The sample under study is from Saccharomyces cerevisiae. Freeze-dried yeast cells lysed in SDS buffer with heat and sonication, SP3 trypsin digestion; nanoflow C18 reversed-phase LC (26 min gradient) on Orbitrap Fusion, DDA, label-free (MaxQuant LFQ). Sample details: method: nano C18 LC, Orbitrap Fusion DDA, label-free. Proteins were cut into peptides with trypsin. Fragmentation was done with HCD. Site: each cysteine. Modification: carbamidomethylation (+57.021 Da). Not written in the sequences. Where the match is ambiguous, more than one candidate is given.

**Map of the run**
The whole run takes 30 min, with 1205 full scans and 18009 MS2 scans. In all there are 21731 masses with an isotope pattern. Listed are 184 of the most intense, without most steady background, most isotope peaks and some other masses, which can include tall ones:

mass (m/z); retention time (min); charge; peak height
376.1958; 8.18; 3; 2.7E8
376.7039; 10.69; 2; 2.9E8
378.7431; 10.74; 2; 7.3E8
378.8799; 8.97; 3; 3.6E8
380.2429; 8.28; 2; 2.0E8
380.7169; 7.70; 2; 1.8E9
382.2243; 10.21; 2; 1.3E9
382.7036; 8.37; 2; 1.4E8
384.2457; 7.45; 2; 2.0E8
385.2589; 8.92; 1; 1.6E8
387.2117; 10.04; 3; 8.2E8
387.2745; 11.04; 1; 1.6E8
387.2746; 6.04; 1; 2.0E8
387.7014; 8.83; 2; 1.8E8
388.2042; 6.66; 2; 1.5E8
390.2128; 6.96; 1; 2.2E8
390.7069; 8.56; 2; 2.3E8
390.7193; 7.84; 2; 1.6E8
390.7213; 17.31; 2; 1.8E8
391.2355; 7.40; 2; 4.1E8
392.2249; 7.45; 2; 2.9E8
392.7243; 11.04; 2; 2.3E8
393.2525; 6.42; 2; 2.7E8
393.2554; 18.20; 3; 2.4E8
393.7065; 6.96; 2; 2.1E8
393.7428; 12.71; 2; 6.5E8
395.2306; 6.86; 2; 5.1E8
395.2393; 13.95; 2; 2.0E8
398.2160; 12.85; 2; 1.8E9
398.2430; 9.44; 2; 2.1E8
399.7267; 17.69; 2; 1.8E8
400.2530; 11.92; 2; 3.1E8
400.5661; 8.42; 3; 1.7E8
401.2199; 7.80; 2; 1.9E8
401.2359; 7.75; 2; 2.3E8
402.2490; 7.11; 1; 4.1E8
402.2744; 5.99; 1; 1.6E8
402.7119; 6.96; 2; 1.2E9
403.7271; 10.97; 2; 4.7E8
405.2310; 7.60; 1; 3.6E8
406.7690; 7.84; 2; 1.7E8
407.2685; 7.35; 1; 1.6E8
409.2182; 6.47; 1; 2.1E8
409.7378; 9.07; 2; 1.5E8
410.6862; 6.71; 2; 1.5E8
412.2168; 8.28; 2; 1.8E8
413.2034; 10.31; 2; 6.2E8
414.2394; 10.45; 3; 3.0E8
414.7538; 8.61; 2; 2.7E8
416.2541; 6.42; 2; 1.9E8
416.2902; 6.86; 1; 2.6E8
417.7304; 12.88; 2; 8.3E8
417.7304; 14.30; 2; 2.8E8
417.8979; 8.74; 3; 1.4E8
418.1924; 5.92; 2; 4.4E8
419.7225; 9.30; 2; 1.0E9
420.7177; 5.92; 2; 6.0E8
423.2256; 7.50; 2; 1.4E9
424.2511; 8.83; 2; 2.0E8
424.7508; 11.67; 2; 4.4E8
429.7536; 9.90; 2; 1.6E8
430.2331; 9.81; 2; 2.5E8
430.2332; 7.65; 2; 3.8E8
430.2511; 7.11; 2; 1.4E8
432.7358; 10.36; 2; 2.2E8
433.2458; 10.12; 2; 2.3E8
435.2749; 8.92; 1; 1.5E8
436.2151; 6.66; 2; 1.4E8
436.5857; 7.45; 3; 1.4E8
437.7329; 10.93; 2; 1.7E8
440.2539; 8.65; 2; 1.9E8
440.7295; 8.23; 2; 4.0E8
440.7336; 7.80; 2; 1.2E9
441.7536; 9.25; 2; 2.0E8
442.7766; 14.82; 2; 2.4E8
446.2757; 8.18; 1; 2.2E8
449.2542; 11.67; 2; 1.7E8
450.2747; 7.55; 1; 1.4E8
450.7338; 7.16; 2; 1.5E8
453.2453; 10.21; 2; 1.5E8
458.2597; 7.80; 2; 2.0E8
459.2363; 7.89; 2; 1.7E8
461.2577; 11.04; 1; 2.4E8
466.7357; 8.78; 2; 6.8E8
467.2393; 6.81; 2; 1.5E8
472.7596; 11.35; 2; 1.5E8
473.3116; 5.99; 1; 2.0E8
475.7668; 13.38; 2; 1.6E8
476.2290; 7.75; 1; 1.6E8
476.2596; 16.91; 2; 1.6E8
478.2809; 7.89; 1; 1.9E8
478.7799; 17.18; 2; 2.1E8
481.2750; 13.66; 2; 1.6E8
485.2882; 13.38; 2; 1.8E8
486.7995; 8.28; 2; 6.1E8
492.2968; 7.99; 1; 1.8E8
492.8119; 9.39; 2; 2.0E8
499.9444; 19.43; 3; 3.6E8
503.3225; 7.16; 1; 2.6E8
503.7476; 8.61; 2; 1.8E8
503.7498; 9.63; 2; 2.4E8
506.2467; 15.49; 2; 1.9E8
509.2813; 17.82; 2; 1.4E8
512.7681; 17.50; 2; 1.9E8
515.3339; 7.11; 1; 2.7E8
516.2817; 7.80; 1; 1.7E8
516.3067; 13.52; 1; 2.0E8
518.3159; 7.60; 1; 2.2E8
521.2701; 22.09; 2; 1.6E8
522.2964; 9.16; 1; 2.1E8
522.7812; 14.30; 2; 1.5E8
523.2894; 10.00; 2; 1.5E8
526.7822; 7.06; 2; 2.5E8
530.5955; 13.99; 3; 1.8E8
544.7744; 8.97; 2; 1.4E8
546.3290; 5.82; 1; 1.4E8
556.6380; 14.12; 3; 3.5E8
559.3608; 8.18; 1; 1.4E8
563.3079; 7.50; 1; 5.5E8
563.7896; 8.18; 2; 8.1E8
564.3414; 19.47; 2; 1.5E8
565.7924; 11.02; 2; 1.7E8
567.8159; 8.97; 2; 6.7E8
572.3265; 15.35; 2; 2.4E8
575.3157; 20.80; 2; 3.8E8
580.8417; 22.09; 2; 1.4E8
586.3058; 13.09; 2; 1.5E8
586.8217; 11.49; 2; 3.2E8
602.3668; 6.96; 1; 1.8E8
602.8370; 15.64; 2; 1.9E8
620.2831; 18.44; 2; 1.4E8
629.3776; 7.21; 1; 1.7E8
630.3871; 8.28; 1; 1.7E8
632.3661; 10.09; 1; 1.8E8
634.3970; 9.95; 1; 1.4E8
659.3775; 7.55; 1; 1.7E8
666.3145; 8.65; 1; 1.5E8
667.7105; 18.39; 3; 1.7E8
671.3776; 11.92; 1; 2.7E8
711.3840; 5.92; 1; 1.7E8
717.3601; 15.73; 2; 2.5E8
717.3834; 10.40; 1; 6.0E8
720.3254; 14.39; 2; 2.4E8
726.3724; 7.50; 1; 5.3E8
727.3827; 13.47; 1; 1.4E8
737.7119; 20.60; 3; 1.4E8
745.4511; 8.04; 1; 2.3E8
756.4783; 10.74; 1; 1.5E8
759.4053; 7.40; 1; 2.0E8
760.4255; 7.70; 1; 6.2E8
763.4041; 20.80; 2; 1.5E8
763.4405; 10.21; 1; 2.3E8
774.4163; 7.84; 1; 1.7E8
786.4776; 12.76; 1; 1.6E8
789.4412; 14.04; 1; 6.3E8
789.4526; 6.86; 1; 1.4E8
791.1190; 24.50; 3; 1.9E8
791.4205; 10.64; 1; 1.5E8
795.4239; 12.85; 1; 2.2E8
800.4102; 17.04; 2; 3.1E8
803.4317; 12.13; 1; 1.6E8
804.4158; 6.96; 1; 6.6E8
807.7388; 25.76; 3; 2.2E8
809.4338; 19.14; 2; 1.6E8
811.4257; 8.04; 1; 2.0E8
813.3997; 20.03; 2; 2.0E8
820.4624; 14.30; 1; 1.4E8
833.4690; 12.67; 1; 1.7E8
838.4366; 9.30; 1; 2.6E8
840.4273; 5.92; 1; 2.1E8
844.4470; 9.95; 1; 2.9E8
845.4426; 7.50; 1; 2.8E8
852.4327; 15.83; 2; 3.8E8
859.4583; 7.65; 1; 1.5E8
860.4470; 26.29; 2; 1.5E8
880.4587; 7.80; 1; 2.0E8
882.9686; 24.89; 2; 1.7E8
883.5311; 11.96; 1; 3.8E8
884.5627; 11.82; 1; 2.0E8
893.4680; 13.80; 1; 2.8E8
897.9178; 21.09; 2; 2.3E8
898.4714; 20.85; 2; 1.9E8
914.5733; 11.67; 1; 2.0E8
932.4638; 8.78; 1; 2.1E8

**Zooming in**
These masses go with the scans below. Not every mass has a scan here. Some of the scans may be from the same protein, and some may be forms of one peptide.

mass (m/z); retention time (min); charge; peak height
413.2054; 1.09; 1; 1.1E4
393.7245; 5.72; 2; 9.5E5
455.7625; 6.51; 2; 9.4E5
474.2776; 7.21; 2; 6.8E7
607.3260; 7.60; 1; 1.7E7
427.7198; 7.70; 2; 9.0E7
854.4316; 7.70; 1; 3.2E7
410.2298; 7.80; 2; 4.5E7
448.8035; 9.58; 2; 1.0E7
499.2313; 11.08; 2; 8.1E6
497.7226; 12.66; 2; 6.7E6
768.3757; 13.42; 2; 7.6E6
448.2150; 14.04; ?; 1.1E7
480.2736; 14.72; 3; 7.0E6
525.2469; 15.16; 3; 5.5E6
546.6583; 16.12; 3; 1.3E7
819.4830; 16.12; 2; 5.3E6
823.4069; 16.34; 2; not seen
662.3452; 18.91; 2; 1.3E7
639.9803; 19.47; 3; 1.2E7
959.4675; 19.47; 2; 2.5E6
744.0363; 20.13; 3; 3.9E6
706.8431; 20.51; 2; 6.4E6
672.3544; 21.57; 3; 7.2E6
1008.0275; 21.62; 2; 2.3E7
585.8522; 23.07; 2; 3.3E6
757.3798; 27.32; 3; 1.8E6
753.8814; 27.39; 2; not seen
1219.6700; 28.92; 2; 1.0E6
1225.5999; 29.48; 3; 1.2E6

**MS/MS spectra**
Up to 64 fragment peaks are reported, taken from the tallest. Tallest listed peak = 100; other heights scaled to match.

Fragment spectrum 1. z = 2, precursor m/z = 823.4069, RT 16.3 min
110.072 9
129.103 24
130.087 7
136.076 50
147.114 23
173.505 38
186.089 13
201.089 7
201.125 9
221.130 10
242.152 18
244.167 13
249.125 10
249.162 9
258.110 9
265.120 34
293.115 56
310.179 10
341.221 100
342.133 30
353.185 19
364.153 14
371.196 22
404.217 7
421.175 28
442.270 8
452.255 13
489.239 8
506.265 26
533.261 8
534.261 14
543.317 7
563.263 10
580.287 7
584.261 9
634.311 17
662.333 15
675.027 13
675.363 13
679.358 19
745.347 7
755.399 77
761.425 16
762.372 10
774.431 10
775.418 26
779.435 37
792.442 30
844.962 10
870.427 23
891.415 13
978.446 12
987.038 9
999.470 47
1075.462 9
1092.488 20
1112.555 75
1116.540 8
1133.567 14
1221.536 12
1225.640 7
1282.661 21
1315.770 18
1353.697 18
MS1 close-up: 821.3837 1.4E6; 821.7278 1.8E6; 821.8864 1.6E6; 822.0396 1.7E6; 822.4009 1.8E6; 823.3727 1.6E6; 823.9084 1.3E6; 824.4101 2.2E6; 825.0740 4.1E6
What each peak is: 341.22 = y3 | 755.40 = y7 | 1112.56 = y10 | 293.12 = b2 | 136.08 = immonium Y | 999.47 = y9 | 265.12 = a2 | 342.13 = internal EDP | 421.18 = b4 | 506.27 = a5 | 129.10 = y1-H2O | 870.43 = y8 | 147.11 = y1 | 371.20 = internal EAGI | 1282.66 = y12 | 242.15 = internal AGI | 1353.70 = y13 | 534.26 = b5 | 364.15 = b3 | 891.42 = b8 | 244.17 = y2 | 258.11 = internal EAG | 442.27 = y4 | 543.32 = y5 | 1225.64 = y11 | 201.09 = internal EA | 130.09 = y1-NH3
Candidate: YEAGILEDPDTTPPK, 0.99
Protein: Argininosuccinate synthase (ARG1, P22768)

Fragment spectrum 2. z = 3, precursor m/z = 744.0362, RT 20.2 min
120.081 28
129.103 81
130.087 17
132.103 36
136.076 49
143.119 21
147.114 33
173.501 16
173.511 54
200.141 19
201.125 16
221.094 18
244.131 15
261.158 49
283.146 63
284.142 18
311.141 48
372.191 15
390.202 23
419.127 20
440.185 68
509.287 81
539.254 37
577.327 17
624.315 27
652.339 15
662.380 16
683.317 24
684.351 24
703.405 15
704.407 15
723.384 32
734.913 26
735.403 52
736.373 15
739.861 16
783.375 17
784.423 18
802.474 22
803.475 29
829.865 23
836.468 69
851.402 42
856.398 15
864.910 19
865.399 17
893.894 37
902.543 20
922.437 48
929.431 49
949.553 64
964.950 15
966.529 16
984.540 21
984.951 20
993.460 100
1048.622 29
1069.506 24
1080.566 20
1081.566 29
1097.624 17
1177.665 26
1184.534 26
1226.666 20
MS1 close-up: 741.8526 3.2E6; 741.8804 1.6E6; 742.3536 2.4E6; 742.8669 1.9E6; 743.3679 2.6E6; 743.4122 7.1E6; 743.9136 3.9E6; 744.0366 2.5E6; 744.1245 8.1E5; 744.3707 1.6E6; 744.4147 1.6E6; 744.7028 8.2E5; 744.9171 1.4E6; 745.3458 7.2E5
What each peak is: 993.46 = b18 2+ | 136.08 = immonium Y | 929.43 = b16 2+ | 132.10 = y1 | 683.32 = b12 2+ | 984.95 = b18-NH3 2+ | 200.14 = b2 | 864.91 = b15 2+ | 783.38 = b14 2+ | 739.86 = b13 2+ | 964.95 = b17 2+ | 856.40 = b15-NH3 2+
Candidate: AKPWSTDENQAHISYEAGIL, 0.90
Protein: Argininosuccinate synthase (ARG1, P22768)

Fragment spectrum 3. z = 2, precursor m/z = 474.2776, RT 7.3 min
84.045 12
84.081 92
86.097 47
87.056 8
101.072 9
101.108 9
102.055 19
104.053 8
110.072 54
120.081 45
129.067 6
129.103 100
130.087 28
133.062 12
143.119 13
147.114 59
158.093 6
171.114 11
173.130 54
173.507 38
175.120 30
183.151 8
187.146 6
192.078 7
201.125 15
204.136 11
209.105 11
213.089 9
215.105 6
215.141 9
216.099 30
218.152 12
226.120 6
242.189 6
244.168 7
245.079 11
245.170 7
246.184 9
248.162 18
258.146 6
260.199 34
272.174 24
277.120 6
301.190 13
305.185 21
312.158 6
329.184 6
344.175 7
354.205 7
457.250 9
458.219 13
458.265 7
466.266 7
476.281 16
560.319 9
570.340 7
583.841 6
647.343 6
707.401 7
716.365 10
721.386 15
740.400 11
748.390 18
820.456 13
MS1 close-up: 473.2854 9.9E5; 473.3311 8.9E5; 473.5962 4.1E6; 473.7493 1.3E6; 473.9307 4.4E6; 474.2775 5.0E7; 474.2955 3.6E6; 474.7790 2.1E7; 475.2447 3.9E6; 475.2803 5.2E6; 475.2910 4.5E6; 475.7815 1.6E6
What each peak is: 129.10 = y1-H2O | 84.08 = immonium K-NH3 | 147.11 = y1 | 86.10 = immonium L/I | 130.09 = y1-NH3 | 102.06 = immonium E | 248.16 = y2 | 84.05 = immonium E-H2O | 101.11 = a1
Candidate: KVEELTTK, 0.50
Protein: ATP-dependent RNA helicase eIF4A (TIF1, P10081), if the peptide is right

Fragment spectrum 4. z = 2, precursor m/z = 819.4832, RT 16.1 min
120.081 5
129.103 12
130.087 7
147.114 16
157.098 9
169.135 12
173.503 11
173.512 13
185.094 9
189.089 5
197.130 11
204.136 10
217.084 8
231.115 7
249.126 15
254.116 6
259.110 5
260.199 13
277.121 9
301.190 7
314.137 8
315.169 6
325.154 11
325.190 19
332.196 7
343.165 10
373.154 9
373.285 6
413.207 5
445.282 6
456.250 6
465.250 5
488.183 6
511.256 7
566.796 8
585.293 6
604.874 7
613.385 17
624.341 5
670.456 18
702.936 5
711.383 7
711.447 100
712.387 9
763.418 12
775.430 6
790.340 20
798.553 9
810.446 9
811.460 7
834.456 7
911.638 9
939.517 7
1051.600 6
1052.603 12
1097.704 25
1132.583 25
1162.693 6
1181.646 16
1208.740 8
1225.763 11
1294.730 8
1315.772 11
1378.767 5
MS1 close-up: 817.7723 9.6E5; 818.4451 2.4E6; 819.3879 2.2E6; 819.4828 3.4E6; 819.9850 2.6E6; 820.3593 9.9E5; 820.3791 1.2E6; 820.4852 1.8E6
What each peak is: 711.45 = y13 2+ | 1097.70 = y10 | 325.19 = internal PVQ | 670.46 = y6 | 613.39 = y11 2+ | 147.11 = y1 | 260.20 = y2 | 129.10 = y1-H2O | 169.14 = internal PV-CO | 1225.76 = y11 | 197.13 = internal PV | 798.55 = y7 | 911.64 = y8 | 1208.74 = y11-NH3 | 217.08 = b2 | 314.14 = b3 | 130.09 = y1-NH3 | 604.87 = y11-NH3 2+ | 511.26 = internal PVQGE | 373.29 = y3 | 189.09 = a2 | 413.21 = b4 | 624.34 = b12-H2O 2+ | 702.94 = y13-NH3 2+ | 1378.77 = b13
Candidate: SEPVQGELKPTVILK, 0.99
Protein: Fatty acid synthase subunit beta (FAS1, P07149)

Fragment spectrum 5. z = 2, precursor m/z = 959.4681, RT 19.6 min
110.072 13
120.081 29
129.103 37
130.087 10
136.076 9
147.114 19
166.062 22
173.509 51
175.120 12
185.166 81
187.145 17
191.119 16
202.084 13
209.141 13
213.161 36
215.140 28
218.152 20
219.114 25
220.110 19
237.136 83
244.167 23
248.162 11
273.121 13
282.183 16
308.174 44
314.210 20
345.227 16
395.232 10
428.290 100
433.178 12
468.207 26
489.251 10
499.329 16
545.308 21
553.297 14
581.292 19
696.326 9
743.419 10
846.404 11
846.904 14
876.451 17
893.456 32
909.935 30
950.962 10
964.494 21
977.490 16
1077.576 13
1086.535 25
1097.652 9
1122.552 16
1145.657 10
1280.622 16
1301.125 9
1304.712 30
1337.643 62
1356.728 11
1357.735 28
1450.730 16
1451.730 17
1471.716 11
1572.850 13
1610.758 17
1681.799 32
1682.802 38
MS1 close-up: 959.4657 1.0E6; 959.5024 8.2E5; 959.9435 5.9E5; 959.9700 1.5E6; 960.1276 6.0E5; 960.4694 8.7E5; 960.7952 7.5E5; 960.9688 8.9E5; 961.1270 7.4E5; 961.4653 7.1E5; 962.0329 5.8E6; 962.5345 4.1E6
What each peak is: 237.14 = b2 | 1337.64 = y13 | 308.17 = b3 | 1682.80 = y16 iso1 | 1681.80 = y16 | 909.94 = y17 2+ | 120.08 = immonium F | 468.21 = b4 | 545.31 = y5 | 581.29 = b5 | 1451.73 = y14 iso1 | 1610.76 = y15 | 345.23 = y3 | 1122.55 = y10 | 1280.62 = y12 | 1450.73 = y14 | 553.30 = a5 | 110.07 = immonium H | 209.14 = a2 | 175.12 = y1 | 950.96 = prec-NH3 2+
Candidate: VHACIGGTSFVEDAEGLR, 0.99
Protein: ATP-dependent RNA helicase eIF4A (TIF1, P10081)

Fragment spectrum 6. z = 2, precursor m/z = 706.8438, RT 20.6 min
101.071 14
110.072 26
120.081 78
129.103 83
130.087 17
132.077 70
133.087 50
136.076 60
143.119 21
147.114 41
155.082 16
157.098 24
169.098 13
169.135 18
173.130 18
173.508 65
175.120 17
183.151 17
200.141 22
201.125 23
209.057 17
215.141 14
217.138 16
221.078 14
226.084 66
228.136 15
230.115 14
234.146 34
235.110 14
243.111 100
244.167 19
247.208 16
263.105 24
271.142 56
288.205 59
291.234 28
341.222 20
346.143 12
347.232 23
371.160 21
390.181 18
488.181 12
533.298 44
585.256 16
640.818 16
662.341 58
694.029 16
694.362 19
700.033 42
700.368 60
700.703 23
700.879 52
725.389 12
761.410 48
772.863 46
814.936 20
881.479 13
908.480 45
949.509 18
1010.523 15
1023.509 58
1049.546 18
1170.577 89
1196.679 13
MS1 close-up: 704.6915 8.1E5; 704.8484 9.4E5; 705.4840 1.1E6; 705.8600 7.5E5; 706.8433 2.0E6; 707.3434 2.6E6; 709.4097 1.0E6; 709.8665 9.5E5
What each peak is: 243.11 = b2 | 1170.58 = y10 | 129.10 = y1-H2O | 120.08 = immonium F | 226.08 = b2-NH3 | 1023.51 = y9 | 662.34 = y6 | 761.41 = y7 | 908.48 = y8 | 533.30 = y5 | 147.11 = y1 | 234.15 = y2 | 347.23 = y3 | 390.18 = b3 | 130.09 = y1-NH3 | 640.82 = y11-H2O 2+ | 101.07 = immonium Q | 488.18 = b4-NH3
Candidate: NQFDFVEGEISK, 0.99
Protein: Glutathione S-transferase 1 (GTT1, P40582)

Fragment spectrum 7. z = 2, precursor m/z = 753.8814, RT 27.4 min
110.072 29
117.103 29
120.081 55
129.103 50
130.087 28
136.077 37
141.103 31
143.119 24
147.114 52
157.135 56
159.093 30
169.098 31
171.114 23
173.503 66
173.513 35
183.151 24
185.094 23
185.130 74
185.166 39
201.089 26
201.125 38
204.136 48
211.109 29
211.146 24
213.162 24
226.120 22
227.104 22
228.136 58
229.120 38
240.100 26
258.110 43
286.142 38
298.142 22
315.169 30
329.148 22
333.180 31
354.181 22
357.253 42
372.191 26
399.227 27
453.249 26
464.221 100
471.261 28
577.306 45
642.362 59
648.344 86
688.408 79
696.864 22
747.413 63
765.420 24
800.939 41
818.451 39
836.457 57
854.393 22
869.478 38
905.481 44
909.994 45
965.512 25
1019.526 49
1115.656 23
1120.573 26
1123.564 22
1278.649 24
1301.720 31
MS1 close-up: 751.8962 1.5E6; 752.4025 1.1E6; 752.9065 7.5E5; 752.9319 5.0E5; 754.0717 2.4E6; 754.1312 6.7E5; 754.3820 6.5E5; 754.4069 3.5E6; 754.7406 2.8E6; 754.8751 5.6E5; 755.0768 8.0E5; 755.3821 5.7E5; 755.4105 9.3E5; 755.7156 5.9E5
What each peak is: 464.22 = y4 | 648.34 = y6 | 747.41 = y7 | 147.11 = y1 | 129.10 = y1-H2O | 1019.53 = y10 | 204.14 = y2 | 577.31 = y5 | 905.48 = y9 | 818.45 = y8 | 286.14 = b3 | 201.13 = a2 | 229.12 = b2 | 333.18 = y3 | 315.17 = y3-H2O | 211.11 = b2-H2O | 130.09 = y1-NH3 | 453.25 = y9 2+ | 1120.57 = y11 | 372.19 = internal NSAV | 1278.65 = y13
Candidate: DLGTTNSAVAIMEGK, 0.99
Protein: Import motor subunit, mitochondrial (SSC1, P0CS90) (or a close relative)

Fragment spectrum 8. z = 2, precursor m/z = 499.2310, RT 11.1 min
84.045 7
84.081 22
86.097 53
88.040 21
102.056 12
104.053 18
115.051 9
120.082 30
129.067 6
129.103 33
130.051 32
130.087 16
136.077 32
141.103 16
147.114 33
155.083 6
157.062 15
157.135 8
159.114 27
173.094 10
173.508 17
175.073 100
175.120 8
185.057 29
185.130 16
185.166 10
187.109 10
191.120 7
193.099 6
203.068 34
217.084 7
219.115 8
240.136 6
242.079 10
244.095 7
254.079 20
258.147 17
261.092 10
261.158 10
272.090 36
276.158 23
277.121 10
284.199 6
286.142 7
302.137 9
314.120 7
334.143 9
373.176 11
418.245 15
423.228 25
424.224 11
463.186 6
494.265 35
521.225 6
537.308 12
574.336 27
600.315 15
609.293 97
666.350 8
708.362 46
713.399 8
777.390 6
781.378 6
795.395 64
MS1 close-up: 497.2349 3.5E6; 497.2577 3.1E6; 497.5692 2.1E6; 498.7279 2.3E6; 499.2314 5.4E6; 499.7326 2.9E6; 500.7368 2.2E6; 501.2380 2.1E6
What each peak is: 175.07 = a2 | 609.29 = y5 | 795.40 = y7 | 708.36 = y6 | 272.09 = b3-H2O | 494.27 = y4 | 203.07 = b2 | 147.11 = y1 | 129.10 = y1-H2O | 120.08 = immonium F | 185.06 = b2-H2O | 159.11 = internal SV-CO | 423.23 = y3 | 276.16 = y2 | 84.08 = immonium K-NH3 | 88.04 = a1 | 258.15 = y2-H2O | 130.09 = y1-NH3 | 102.06 = immonium E | 373.18 = internal SVDA | 187.11 = internal SV | 277.12 = internal FE | 334.14 = internal DAF | 302.14 = internal SVD | 219.12 = internal AF | 286.14 = internal VDA | 84.05 = immonium E-H2O | 191.12 = internal AF-CO | 463.19 = internal DAFE | 777.39 = y7-H2O
Candidate: DSSVDAFEK, 0.99
Protein: Eukaryotic translation initiation factor 2 subunit beta (SUI3, P09064)

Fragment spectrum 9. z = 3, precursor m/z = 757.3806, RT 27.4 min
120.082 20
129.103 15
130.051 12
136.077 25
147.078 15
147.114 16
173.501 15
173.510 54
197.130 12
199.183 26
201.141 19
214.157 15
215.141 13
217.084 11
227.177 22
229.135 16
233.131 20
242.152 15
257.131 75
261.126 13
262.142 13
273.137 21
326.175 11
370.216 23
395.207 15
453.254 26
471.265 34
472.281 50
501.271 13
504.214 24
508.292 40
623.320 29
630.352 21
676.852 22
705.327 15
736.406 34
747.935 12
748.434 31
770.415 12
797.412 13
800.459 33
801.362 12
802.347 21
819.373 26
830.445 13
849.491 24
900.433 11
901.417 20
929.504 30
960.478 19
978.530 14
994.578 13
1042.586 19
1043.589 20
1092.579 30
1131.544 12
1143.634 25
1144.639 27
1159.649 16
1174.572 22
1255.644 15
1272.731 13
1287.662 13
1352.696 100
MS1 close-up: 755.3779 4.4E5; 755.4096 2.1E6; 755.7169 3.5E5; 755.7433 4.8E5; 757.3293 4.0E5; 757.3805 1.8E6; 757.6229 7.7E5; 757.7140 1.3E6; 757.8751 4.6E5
What each peak is: 1352.70 = y11 | 508.29 = y4 | 736.41 = y6 | 1092.58 = y9 | 623.32 = y5 | 819.37 = b7 | 136.08 = immonium Y | 504.21 = internal PYNE | 849.49 = y7 | 676.85 = y11 2+ | 802.35 = b7-NH3 | 901.42 = b8-NH3 | 705.33 = b6 | 395.21 = y3 | 1255.64 = y10 | 978.53 = y8 | 801.36 = b7-H2O | 900.43 = b8-H2O
Candidate: QYIDANNVPYNELLDLGYR, 0.99
Protein: Phosphoadenosine phosphosulfate reductase (MET16, P18408)
Further peaks fit a co-eluting peptide: LLIDVYSFDSTLK, 2+, precursor 757.42. Ions: 147.11 = y1 | 227.18 = b2 | 797.41 = y7 | 960.48 = y8 | 1174.57 = y10 | 1287.66 = y11

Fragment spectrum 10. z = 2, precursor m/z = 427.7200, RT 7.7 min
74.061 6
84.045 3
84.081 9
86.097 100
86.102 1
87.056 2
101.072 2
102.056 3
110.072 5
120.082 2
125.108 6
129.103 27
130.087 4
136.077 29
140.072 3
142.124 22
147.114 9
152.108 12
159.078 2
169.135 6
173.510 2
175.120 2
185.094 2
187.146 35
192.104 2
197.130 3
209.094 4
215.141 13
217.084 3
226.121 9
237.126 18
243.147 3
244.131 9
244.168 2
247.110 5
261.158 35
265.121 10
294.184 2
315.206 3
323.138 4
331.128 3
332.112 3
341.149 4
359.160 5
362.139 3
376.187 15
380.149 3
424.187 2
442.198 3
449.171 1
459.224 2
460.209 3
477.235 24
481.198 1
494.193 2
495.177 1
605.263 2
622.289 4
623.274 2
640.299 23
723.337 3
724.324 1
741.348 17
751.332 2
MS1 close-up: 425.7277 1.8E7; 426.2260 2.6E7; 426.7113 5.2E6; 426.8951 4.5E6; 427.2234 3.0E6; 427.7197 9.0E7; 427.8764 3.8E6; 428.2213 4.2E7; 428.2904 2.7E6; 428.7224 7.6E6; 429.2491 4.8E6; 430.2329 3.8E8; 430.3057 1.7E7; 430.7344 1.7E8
What each peak is: 86.10 = immonium L/I | 261.16 = y2 | 187.15 = a2 | 136.08 = immonium Y | 129.10 = y1-H2O | 477.24 = y4 | 640.30 = y5 | 237.13 = internal TY-CO | 741.35 = y6 | 376.19 = y3 | 215.14 = b2 | 265.12 = internal TY | 244.13 = y2-NH3 | 147.11 = y1 | 84.08 = immonium K-NH3 | 74.06 = immonium T | 247.11 = internal TY-H2O | 359.16 = y3-NH3 | 130.09 = y1-NH3 | 622.29 = y5-H2O | 460.21 = y4-NH3 | 217.08 = internal TD | 197.13 = b2-H2O | 380.15 = internal YTD | 362.14 = internal YTD-H2O | 723.34 = y6-H2O | 331.13 = internal TDN | 243.15 = y2-H2O | 459.22 = y4-H2O | 623.27 = y5-NH3 | 87.06 = immonium N | 494.19 = internal YTDN | 481.20 = internal TYTD | 724.32 = y6-NH3
Candidate: LTYTDNK, 0.99
Protein: Argininosuccinate synthase (ARG1, P22768)

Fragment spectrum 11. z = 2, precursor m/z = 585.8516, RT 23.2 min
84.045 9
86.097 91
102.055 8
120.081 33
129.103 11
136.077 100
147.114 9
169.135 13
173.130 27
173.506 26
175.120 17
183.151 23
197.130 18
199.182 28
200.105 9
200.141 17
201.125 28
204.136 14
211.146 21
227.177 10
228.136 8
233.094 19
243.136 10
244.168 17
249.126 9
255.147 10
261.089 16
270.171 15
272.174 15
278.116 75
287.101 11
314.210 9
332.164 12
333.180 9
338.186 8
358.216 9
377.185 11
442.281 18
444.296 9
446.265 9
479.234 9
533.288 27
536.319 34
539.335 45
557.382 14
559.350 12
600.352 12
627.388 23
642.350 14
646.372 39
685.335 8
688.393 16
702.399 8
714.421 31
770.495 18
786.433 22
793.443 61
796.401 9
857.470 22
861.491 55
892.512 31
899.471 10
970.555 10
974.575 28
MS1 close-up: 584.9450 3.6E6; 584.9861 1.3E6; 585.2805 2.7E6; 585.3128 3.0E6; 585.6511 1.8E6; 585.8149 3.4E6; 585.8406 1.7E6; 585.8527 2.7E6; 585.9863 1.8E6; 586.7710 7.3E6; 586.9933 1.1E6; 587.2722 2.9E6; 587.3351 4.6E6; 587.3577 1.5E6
What each peak is: 86.10 = immonium L/I | 861.49 = y7 | 536.32 = y9 2+ | 120.08 = immonium F | 714.42 = y6 | 974.58 = y8 | 627.39 = y5 | 197.13 = b2 | 175.12 = y1 | 169.14 = a2 | 332.16 = internal FSP | 358.22 = internal PLF | 84.05 = immonium E-H2O | 102.06 = immonium E
Candidate: VPLFSPLIER, 0.99
Protein: Large ribosomal subunit protein bL19m (IMG1, P25626)

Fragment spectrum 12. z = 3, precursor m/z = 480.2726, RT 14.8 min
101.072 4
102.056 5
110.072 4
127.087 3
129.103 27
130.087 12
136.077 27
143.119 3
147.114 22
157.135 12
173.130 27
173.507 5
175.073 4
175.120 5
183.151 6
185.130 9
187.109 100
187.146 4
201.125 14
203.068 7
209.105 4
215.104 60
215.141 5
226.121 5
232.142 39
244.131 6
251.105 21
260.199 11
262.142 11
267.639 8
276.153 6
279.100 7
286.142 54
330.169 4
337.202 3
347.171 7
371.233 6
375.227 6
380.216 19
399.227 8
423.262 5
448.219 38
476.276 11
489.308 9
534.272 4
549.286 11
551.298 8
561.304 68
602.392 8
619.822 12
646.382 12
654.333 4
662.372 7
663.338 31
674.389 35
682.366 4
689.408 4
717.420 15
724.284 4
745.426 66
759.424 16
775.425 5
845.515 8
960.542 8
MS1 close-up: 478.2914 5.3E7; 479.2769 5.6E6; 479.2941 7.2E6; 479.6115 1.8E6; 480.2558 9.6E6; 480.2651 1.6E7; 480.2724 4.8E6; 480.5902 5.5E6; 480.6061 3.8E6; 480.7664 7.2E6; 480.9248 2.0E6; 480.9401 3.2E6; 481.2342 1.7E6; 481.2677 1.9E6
What each peak is: 129.10 = y1-H2O | 147.11 = y1 | 646.38 = y6 | 130.09 = y1-NH3 | 476.28 = y4 | 262.14 = y2 | 267.64 = b5-NH3 2+ | 551.30 = b5 | 276.15 = b5 2+ | 244.13 = y2-H2O | 375.23 = y3 | 775.43 = y7 | 102.06 = immonium E | 110.07 = immonium H | 534.27 = b5-NH3 | 337.20 = b3
Candidate: KAHVDLEGLTLDK, 0.90
Protein: Argininosuccinate synthase (ARG1, P22768)
Further peaks fit a co-eluting peptide: LSDYDKDLTQLK, 3+, precursor 480.26. Ions: 201.13 = b2 | 260.20 = y2 | 489.31 = y4 | 602.39 = y5 | 717.42 = y6 | 845.52 = y7 | 960.54 = y8

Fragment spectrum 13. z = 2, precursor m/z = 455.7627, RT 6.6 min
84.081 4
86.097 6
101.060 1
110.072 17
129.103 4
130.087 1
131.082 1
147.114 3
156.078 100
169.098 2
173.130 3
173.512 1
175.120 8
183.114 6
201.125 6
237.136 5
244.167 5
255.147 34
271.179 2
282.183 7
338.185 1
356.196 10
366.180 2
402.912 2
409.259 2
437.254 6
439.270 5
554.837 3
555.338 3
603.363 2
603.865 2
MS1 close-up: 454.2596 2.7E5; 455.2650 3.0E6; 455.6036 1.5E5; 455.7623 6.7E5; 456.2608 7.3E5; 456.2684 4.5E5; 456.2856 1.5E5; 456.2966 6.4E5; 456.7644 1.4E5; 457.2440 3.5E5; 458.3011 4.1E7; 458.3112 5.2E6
What each peak is: 110.07 = immonium H | 175.12 = y1 | 86.10 = immonium L/I | 84.08 = immonium K-NH3 | 271.18 = y2-NH3
Candidate: KEHDLLR, 0.60
Protein: Imitation switch two complex protein 1 (ITC1, P53125), if the peptide is right

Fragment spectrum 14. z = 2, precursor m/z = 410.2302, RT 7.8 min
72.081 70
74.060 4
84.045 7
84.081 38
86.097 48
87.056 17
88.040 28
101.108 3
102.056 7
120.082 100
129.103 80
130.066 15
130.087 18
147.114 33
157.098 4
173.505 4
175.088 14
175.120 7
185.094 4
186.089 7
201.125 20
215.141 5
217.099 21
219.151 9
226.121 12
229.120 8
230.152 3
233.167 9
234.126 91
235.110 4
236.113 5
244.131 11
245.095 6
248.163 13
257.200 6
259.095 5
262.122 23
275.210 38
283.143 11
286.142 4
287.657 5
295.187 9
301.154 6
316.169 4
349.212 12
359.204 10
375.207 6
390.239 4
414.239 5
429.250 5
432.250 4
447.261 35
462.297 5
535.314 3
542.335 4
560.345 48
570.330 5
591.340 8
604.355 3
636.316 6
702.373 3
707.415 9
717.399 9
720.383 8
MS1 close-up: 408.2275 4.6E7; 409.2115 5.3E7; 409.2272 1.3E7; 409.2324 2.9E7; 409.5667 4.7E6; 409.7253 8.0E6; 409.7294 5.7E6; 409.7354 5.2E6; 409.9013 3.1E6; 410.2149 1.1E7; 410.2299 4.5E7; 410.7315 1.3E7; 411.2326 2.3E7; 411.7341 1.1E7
What each peak is: 129.10 = y1-H2O | 72.08 = immonium V | 86.10 = immonium L/I | 84.08 = immonium K-NH3 | 147.11 = y1 | 201.13 = a2 | 130.09 = y1-NH3 | 248.16 = y2 | 349.21 = y3 | 229.12 = b2 | 720.38 = y6 | 591.34 = y5 | 102.06 = immonium E | 84.05 = immonium E-H2O | 287.66 = y5-NH3 2+ | 462.30 = y4 | 74.06 = immonium T | 101.11 = immonium K | 702.37 = y6-H2O | 230.15 = y2-H2O
Candidate: VEELTTK, 0.99
Protein: ATP-dependent RNA helicase eIF4A (TIF1, P10081)

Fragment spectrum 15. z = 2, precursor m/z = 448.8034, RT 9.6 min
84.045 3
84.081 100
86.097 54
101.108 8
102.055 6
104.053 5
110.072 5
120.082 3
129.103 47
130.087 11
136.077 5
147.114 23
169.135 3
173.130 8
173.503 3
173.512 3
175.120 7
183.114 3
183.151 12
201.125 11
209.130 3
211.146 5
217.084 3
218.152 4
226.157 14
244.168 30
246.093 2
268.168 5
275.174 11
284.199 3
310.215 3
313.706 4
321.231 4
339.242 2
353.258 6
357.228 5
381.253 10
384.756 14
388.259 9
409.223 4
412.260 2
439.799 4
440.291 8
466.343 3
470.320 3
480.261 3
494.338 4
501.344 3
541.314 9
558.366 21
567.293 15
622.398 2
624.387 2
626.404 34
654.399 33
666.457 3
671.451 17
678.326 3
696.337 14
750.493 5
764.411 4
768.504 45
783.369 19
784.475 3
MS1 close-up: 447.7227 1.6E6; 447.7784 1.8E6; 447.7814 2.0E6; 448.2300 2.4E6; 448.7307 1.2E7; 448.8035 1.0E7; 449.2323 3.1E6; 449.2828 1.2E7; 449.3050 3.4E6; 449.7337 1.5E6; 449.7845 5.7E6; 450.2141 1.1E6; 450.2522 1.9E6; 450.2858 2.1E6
What each peak is: 84.08 = immonium K-NH3 | 86.10 = immonium L/I | 129.10 = y1-H2O | 768.50 = y8 | 147.11 = y1 | 558.37 = y6 | 671.45 = y7 | 226.16 = b2 | 384.76 = y8 2+ | 275.17 = y3 | 201.13 = y2-NH3 | 130.09 = y1-NH3 | 381.25 = internal PIGL | 388.26 = y4 | 440.29 = prec-NH3 2+ | 101.11 = a1 | 750.49 = b8 | 268.17 = internal PIG | 218.15 = y2 | 439.80 = prec-H2O 2+ | 494.34 = internal PIGLI | 321.23 = b3-H2O | 501.34 = y5 | 209.13 = b2-NH3 | 284.20 = internal IGL | 339.24 = b3
Candidate: KPIGLIGAK, 0.99
Protein: Ribosome-associated complex subunit SSZ1 (SSZ1, P38788)

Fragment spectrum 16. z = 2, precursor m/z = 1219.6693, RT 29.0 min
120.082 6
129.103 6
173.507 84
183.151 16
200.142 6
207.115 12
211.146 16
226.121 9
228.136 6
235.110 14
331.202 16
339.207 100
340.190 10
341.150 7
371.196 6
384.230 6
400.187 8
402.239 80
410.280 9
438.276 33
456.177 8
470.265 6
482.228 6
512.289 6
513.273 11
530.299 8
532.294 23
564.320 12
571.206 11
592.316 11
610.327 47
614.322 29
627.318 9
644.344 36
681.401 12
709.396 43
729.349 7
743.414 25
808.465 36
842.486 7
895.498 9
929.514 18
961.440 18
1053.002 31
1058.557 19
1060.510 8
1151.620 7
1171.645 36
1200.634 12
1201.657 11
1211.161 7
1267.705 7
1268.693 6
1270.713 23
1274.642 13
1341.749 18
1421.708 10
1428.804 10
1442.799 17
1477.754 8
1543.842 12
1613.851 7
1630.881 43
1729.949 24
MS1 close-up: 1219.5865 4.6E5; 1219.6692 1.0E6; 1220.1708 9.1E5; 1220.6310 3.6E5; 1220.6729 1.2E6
What each peak is: 339.21 = b3 | 402.24 = y4 | 610.33 = b6 | 709.40 = b7 | 1630.88 = y16 | 644.34 = y6 | 808.47 = b8 | 1171.65 = y11 | 438.28 = b4 | 743.41 = y7 | 1729.95 = y17 | 1270.71 = y12 | 1058.56 = y10 | 929.51 = y9 | 1341.75 = y13 | 1442.80 = y14 | 183.15 = a2 | 211.15 = b2 | 1543.84 = y15 | 681.40 = a7 | 513.27 = y5-NH3 | 592.32 = b6-H2O | 627.32 = y6-NH3 | 226.12 = internal QP | 895.50 = b9 | 410.28 = a4 | 400.19 = internal QVGD | 530.30 = y5 | 1211.16 = prec-NH3 2+ | 842.49 = y8 | 1613.85 = y16-NH3 | 1267.71 = b13 | 129.10 = y1-H2O | 228.14 = internal QV | 512.29 = y5-H2O | 200.14 = internal QV-CO | 371.20 = internal VGDV | 384.23 = y4-H2O
Candidate: PLQVGDVVSTTAVIESVVNQPTGK, 0.99
Protein: Fatty acid synthase subunit beta (FAS1, P07149)

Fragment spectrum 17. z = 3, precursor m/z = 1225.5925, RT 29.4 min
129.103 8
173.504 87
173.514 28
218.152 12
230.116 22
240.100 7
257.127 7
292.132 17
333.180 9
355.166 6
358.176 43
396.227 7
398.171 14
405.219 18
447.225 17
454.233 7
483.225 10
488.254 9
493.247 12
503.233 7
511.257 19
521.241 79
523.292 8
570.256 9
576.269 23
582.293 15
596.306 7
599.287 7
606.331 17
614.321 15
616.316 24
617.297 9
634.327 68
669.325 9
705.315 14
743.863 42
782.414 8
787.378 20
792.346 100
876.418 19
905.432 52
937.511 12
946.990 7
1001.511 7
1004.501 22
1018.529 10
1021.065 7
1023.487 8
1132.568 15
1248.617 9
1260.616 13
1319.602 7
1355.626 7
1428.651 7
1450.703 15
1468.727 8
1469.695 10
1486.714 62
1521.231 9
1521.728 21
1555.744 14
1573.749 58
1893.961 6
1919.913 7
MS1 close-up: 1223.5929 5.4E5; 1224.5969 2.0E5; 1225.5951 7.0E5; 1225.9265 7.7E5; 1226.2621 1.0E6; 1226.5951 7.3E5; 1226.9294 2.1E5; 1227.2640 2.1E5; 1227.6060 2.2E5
What each peak is: 792.35 = y7 | 521.24 = b4 | 634.33 = b5 | 1486.71 = y13 | 1573.75 = y14 | 358.18 = b3 | 743.86 = y13 2+ | 616.32 = b5-H2O | 576.27 = y5 | 1004.50 = y9 | 230.12 = b2 | 1521.73 = y29 2+ iso1 | 787.38 = y14 2+ | 405.22 = internal QYI | 292.13 = internal QY | 606.33 = a5 | 447.23 = y4 | 582.29 = internal PEQQV | 1132.57 = y10 | 705.32 = y6 | 1555.74 = y14-H2O | 1260.62 = y11 | 218.15 = y2 | 493.25 = a4 | 1469.70 = y13-NH3 | 483.23 = internal PEQQ | 1018.53 = b9 | 617.30 = b5-NH3 | 1521.23 = y29 2+ | 333.18 = y3 | 129.10 = y1-H2O | 257.13 = internal QQ | 503.23 = b4-H2O | 1001.51 = b9-NH3 | 355.17 = internal PEQ
Candidate: TQQYIPSSISAAFDFTSGSISPEQQVISEENDAK, 0.99
Protein: Glycolipid 2-alpha-mannosyltransferase (KRE2, P27809)

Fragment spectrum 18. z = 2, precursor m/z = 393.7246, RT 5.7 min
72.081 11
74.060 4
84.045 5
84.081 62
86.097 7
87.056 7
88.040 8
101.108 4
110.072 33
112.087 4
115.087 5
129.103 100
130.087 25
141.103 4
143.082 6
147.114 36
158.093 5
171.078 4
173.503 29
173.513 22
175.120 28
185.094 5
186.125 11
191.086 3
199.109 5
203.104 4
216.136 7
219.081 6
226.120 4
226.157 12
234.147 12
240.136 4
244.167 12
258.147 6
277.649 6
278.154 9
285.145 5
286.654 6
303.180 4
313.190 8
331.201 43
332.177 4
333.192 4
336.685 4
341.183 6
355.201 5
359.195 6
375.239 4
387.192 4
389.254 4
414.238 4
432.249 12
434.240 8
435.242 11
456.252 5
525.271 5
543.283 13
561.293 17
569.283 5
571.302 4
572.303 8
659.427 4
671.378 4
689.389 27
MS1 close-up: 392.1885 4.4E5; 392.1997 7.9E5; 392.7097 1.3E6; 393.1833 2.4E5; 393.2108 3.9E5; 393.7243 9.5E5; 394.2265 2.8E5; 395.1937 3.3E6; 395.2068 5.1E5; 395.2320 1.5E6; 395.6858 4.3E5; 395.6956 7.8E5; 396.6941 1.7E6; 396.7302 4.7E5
What each peak is: 129.10 = y1-H2O | 84.08 = immonium K-NH3 | 331.20 = y3 | 147.11 = y1 | 689.39 = y6 | 130.09 = y1-NH3 | 561.29 = y5 | 543.28 = y5-H2O | 226.16 = b2 | 432.25 = y4 | 234.15 = y2 | 313.19 = y3-H2O | 216.14 = y2-H2O | 341.18 = internal KET-H2O | 359.20 = internal KET | 456.25 = b4 | 84.05 = immonium E-H2O | 355.20 = b3 | 671.38 = y6-H2O | 74.06 = immonium T | 101.11 = immonium K | 414.24 = y4-H2O | 336.69 = y6-NH3 2+
Candidate: PKETPSK, 0.99
Protein: Ribonucleoside-diphosphate reductase small chain 1 (RNR2, P09938)

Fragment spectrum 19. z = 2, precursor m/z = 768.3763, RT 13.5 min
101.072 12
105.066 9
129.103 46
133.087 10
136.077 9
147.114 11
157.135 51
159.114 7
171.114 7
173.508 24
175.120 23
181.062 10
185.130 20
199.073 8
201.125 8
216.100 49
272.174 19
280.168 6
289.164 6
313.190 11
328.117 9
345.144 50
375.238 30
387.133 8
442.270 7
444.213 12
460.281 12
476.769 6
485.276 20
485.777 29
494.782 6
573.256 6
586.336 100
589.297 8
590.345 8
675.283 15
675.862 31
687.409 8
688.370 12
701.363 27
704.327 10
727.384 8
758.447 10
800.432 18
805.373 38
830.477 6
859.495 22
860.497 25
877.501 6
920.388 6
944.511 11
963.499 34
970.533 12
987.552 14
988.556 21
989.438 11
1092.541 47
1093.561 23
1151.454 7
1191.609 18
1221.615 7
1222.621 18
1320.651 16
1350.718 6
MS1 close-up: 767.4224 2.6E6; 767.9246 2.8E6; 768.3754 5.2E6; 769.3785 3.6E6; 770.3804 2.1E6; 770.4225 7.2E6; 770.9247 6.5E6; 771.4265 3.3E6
What each peak is: 586.34 = y5 | 345.14 = b3 | 216.10 = b2 | 1092.54 = y9 | 963.50 = y8 | 701.36 = y6 | 175.12 = y1 | 800.43 = y7 | 1191.61 = y10 | 1320.65 = y11 | 101.07 = immonium Q | 444.21 = b4 | 136.08 = immonium Y | 328.12 = b3-NH3 | 199.07 = b2-NH3 | 573.26 = b5 | 289.16 = y2
Candidate: SQEVEYVDPTVNR, 0.99
Protein: 26S proteasome regulatory subunit RPN7 (RPN7, Q06103)

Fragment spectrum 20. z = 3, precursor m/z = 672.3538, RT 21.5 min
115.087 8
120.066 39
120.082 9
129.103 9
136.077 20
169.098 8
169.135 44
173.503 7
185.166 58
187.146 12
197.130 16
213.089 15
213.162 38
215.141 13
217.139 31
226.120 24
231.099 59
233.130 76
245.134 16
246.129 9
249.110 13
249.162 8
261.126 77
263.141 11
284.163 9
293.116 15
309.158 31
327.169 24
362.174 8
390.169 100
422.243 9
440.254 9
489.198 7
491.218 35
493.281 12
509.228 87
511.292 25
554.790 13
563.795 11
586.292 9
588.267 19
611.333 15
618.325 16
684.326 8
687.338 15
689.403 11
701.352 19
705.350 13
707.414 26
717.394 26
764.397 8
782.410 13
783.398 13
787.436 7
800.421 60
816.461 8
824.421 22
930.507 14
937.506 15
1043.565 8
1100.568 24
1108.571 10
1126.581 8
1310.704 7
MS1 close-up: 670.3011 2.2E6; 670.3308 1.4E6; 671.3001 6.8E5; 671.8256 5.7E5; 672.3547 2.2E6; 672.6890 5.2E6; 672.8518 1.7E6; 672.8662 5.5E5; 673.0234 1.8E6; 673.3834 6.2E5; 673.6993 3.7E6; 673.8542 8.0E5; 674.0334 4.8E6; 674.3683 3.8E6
What each peak is: 390.17 = internal PYE | 509.23 = y4 | 800.42 = b8 | 231.10 = y2-H2O | 185.17 = a2 | 120.07 = y1 | 213.16 = b2 | 491.22 = y4-H2O | 309.16 = internal PQT-H2O | 511.29 = internal PQTLA | 327.17 = internal PQT | 1100.57 = y10-H2O | 136.08 = immonium Y | 701.35 = b7 | 687.34 = y6-H2O | 249.11 = y2 | 783.40 = b8-NH3 | 705.35 = y6 | 782.41 = b8-H2O | 1108.57 = b11-H2O | 440.25 = internal PQTL | 586.29 = internal PVPYE | 1126.58 = b11 | 684.33 = b7-NH3 | 1310.70 = b13
Candidate: IVSTEGNVPQTLAPVPYET, 0.90
Protein: Large ribosomal subunit protein eL21A (RPL21A, Q02753) (or a close relative)

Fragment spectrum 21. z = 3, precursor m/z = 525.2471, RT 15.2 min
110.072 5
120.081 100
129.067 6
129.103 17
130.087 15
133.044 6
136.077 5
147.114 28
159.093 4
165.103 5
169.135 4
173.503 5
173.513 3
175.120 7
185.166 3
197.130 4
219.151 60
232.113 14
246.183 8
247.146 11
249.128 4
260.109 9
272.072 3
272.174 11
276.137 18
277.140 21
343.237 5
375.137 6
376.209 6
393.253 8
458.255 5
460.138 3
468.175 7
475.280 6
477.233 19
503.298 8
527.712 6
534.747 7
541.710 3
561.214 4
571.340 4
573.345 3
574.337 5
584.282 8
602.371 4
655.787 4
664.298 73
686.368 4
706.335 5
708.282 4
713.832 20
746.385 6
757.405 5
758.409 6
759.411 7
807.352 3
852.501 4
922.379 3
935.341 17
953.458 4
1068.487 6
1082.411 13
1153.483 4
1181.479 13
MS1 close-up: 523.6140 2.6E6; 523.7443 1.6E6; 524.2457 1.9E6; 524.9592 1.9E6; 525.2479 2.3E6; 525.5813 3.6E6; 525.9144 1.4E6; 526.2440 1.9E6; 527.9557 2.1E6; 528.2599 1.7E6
What each peak is: 120.08 = immonium F | 664.30 = y10 2+ | 219.15 = a2 | 147.11 = y1 | 713.83 = y11 2+ | 477.23 = y7 2+ | 129.10 = y1-H2O | 130.09 = y1-NH3 | 232.11 = internal VC-CO | 1181.48 = b9 | 247.15 = b2 | 260.11 = internal VC | 246.18 = y2 | 584.28 = y9 2+ | 393.25 = y3 | 534.75 = y8 2+ | 133.04 = immonium C(cam) | 375.14 = internal CVD | 1068.49 = y8 | 1153.48 = a9 | 561.21 = internal DCRE | 655.79 = y10-NH3 2+ | 953.46 = y7 | 197.13 = y3 2+
Candidate: FVCVDCREDFVK, 0.99
Protein: Argininosuccinate synthase (ARG1, P22768)

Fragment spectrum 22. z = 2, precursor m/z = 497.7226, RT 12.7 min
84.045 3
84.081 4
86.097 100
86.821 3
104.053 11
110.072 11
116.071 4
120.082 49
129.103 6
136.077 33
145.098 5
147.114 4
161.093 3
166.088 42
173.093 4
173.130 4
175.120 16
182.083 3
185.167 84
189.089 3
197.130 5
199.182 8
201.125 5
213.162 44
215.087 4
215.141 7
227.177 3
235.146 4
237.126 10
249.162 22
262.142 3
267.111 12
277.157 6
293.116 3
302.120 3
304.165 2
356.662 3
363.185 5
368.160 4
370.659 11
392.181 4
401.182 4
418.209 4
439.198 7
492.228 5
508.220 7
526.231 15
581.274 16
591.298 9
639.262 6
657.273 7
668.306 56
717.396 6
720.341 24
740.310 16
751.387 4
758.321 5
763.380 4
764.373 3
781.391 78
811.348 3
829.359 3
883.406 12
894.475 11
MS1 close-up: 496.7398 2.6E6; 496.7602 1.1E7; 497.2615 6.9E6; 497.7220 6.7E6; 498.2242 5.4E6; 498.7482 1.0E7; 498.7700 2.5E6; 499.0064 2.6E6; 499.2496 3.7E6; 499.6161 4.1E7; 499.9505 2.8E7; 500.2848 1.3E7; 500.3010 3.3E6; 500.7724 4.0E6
What each peak is: 120.08 = immonium F | 166.09 = y1 | 740.31 = b7-H2O | 526.23 = b5 | 267.11 = b2 | 110.07 = immonium H | 104.05 = immonium M | 370.66 = b7-H2O 2+ | 237.13 = y2 | 508.22 = b5-H2O | 439.20 = b4 | 657.27 = b6 | 639.26 = b6-H2O | 758.32 = b7 | 368.16 = b3 | 811.35 = b8-H2O | 84.05 = immonium E-H2O | 829.36 = b8
Candidate: HETASMTAF, 0.99
Protein: Glutamine synthetase (GLN1, P32288)

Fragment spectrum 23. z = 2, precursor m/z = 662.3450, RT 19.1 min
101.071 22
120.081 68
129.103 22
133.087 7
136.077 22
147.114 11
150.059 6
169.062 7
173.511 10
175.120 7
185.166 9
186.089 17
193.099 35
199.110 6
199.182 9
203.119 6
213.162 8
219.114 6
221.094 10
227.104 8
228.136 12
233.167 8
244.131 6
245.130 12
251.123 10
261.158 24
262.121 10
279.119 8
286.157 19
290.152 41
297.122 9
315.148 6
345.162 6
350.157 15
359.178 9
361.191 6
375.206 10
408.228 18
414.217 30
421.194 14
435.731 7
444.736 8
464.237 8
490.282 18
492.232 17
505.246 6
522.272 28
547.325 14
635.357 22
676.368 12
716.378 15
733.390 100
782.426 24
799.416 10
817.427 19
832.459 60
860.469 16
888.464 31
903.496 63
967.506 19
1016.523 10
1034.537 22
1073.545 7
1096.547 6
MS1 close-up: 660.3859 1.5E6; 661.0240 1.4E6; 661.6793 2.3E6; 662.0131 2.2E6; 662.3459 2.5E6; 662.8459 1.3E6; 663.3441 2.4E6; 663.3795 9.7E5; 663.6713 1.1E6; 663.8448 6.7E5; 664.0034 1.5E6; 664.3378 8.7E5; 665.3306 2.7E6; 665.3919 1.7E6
What each peak is: 733.39 = y7 | 120.08 = immonium F | 903.50 = y9 | 832.46 = y8 | 290.15 = b3 | 1034.54 = y10 | 492.23 = b5 | 350.16 = internal AFM | 421.19 = b4 | 547.33 = y5 | 228.14 = internal AVG | 676.37 = y6 | 1016.52 = y10-H2O | 359.18 = internal MAVG | 464.24 = a5 | 175.12 = y1
Candidate: AAFMAVGETALSR, 0.99
Protein: Sideroflexin FSF1 (FSF1, Q12029)

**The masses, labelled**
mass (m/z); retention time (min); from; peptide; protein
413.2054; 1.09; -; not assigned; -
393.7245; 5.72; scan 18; PKETPSK; RNR2
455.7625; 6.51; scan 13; KEHDLLR (uncertain); ITC1, if the peptide is right
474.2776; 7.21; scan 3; KVEELTTK (uncertain); TIF1, if the peptide is right
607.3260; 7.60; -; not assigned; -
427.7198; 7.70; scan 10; LTYTDNK; ARG1
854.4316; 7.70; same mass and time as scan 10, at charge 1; LTYTDNK; ARG1
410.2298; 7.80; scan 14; VEELTTK; TIF1
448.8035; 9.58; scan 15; KPIGLIGAK; SSZ1
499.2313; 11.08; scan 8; DSSVDAFEK; SUI3
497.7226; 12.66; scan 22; HETASMTAF; GLN1
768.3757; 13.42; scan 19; SQEVEYVDPTVNR; RPN7
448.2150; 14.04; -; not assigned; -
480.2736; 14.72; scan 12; KAHVDLEGLTLDK; ARG1
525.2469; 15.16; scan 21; FVCVDCREDFVK; ARG1
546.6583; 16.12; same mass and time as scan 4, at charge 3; SEPVQGELKPTVILK; FAS1
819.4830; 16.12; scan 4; SEPVQGELKPTVILK; FAS1
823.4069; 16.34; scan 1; YEAGILEDPDTTPPK; ARG1
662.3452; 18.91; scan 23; AAFMAVGETALSR; FSF1
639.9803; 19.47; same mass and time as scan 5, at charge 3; VHACIGGTSFVEDAEGLR; TIF1
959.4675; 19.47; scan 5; VHACIGGTSFVEDAEGLR; TIF1
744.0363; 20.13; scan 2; AKPWSTDENQAHISYEAGIL; ARG1
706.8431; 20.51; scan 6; NQFDFVEGEISK; GTT1
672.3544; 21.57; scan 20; IVSTEGNVPQTLAPVPYET; RPL21A (or a close relative)
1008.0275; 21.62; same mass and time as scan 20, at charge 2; IVSTEGNVPQTLAPVPYET; RPL21A (or a close relative)
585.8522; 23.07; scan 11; VPLFSPLIER; IMG1
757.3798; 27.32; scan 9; QYIDANNVPYNELLDLGYR; MET16
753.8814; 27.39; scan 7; DLGTTNSAVAIMEGK; SSC1 (or a close relative)
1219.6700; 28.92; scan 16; PLQVGDVVSTTAVIESVVNQPTGK; FAS1
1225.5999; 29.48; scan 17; TQQYIPSSISAAFDFTSGSISPEQQVISEENDAK; KRE2

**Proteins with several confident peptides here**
- Scans 1, 2, 10, 12 and 21: 5 peptides of Argininosuccinate synthase (ARG1, P22768). These scans cover residues 58-69, 175-203, 234-240 and 295-307 of its 420 residues.
- Scans 4 and 16: 2 peptides of Fatty acid synthase subunit beta (FAS1, P07149). These scans cover residues 1198-1212 and 1365-1388 of its 2051 residues.
- Scans 5 and 14: 2 peptides of ATP-dependent RNA helicase eIF4A (TIF1, P10081). These scans cover residues 121-138 and 273-279 of its 395 residues. Scan 3 may belong here too.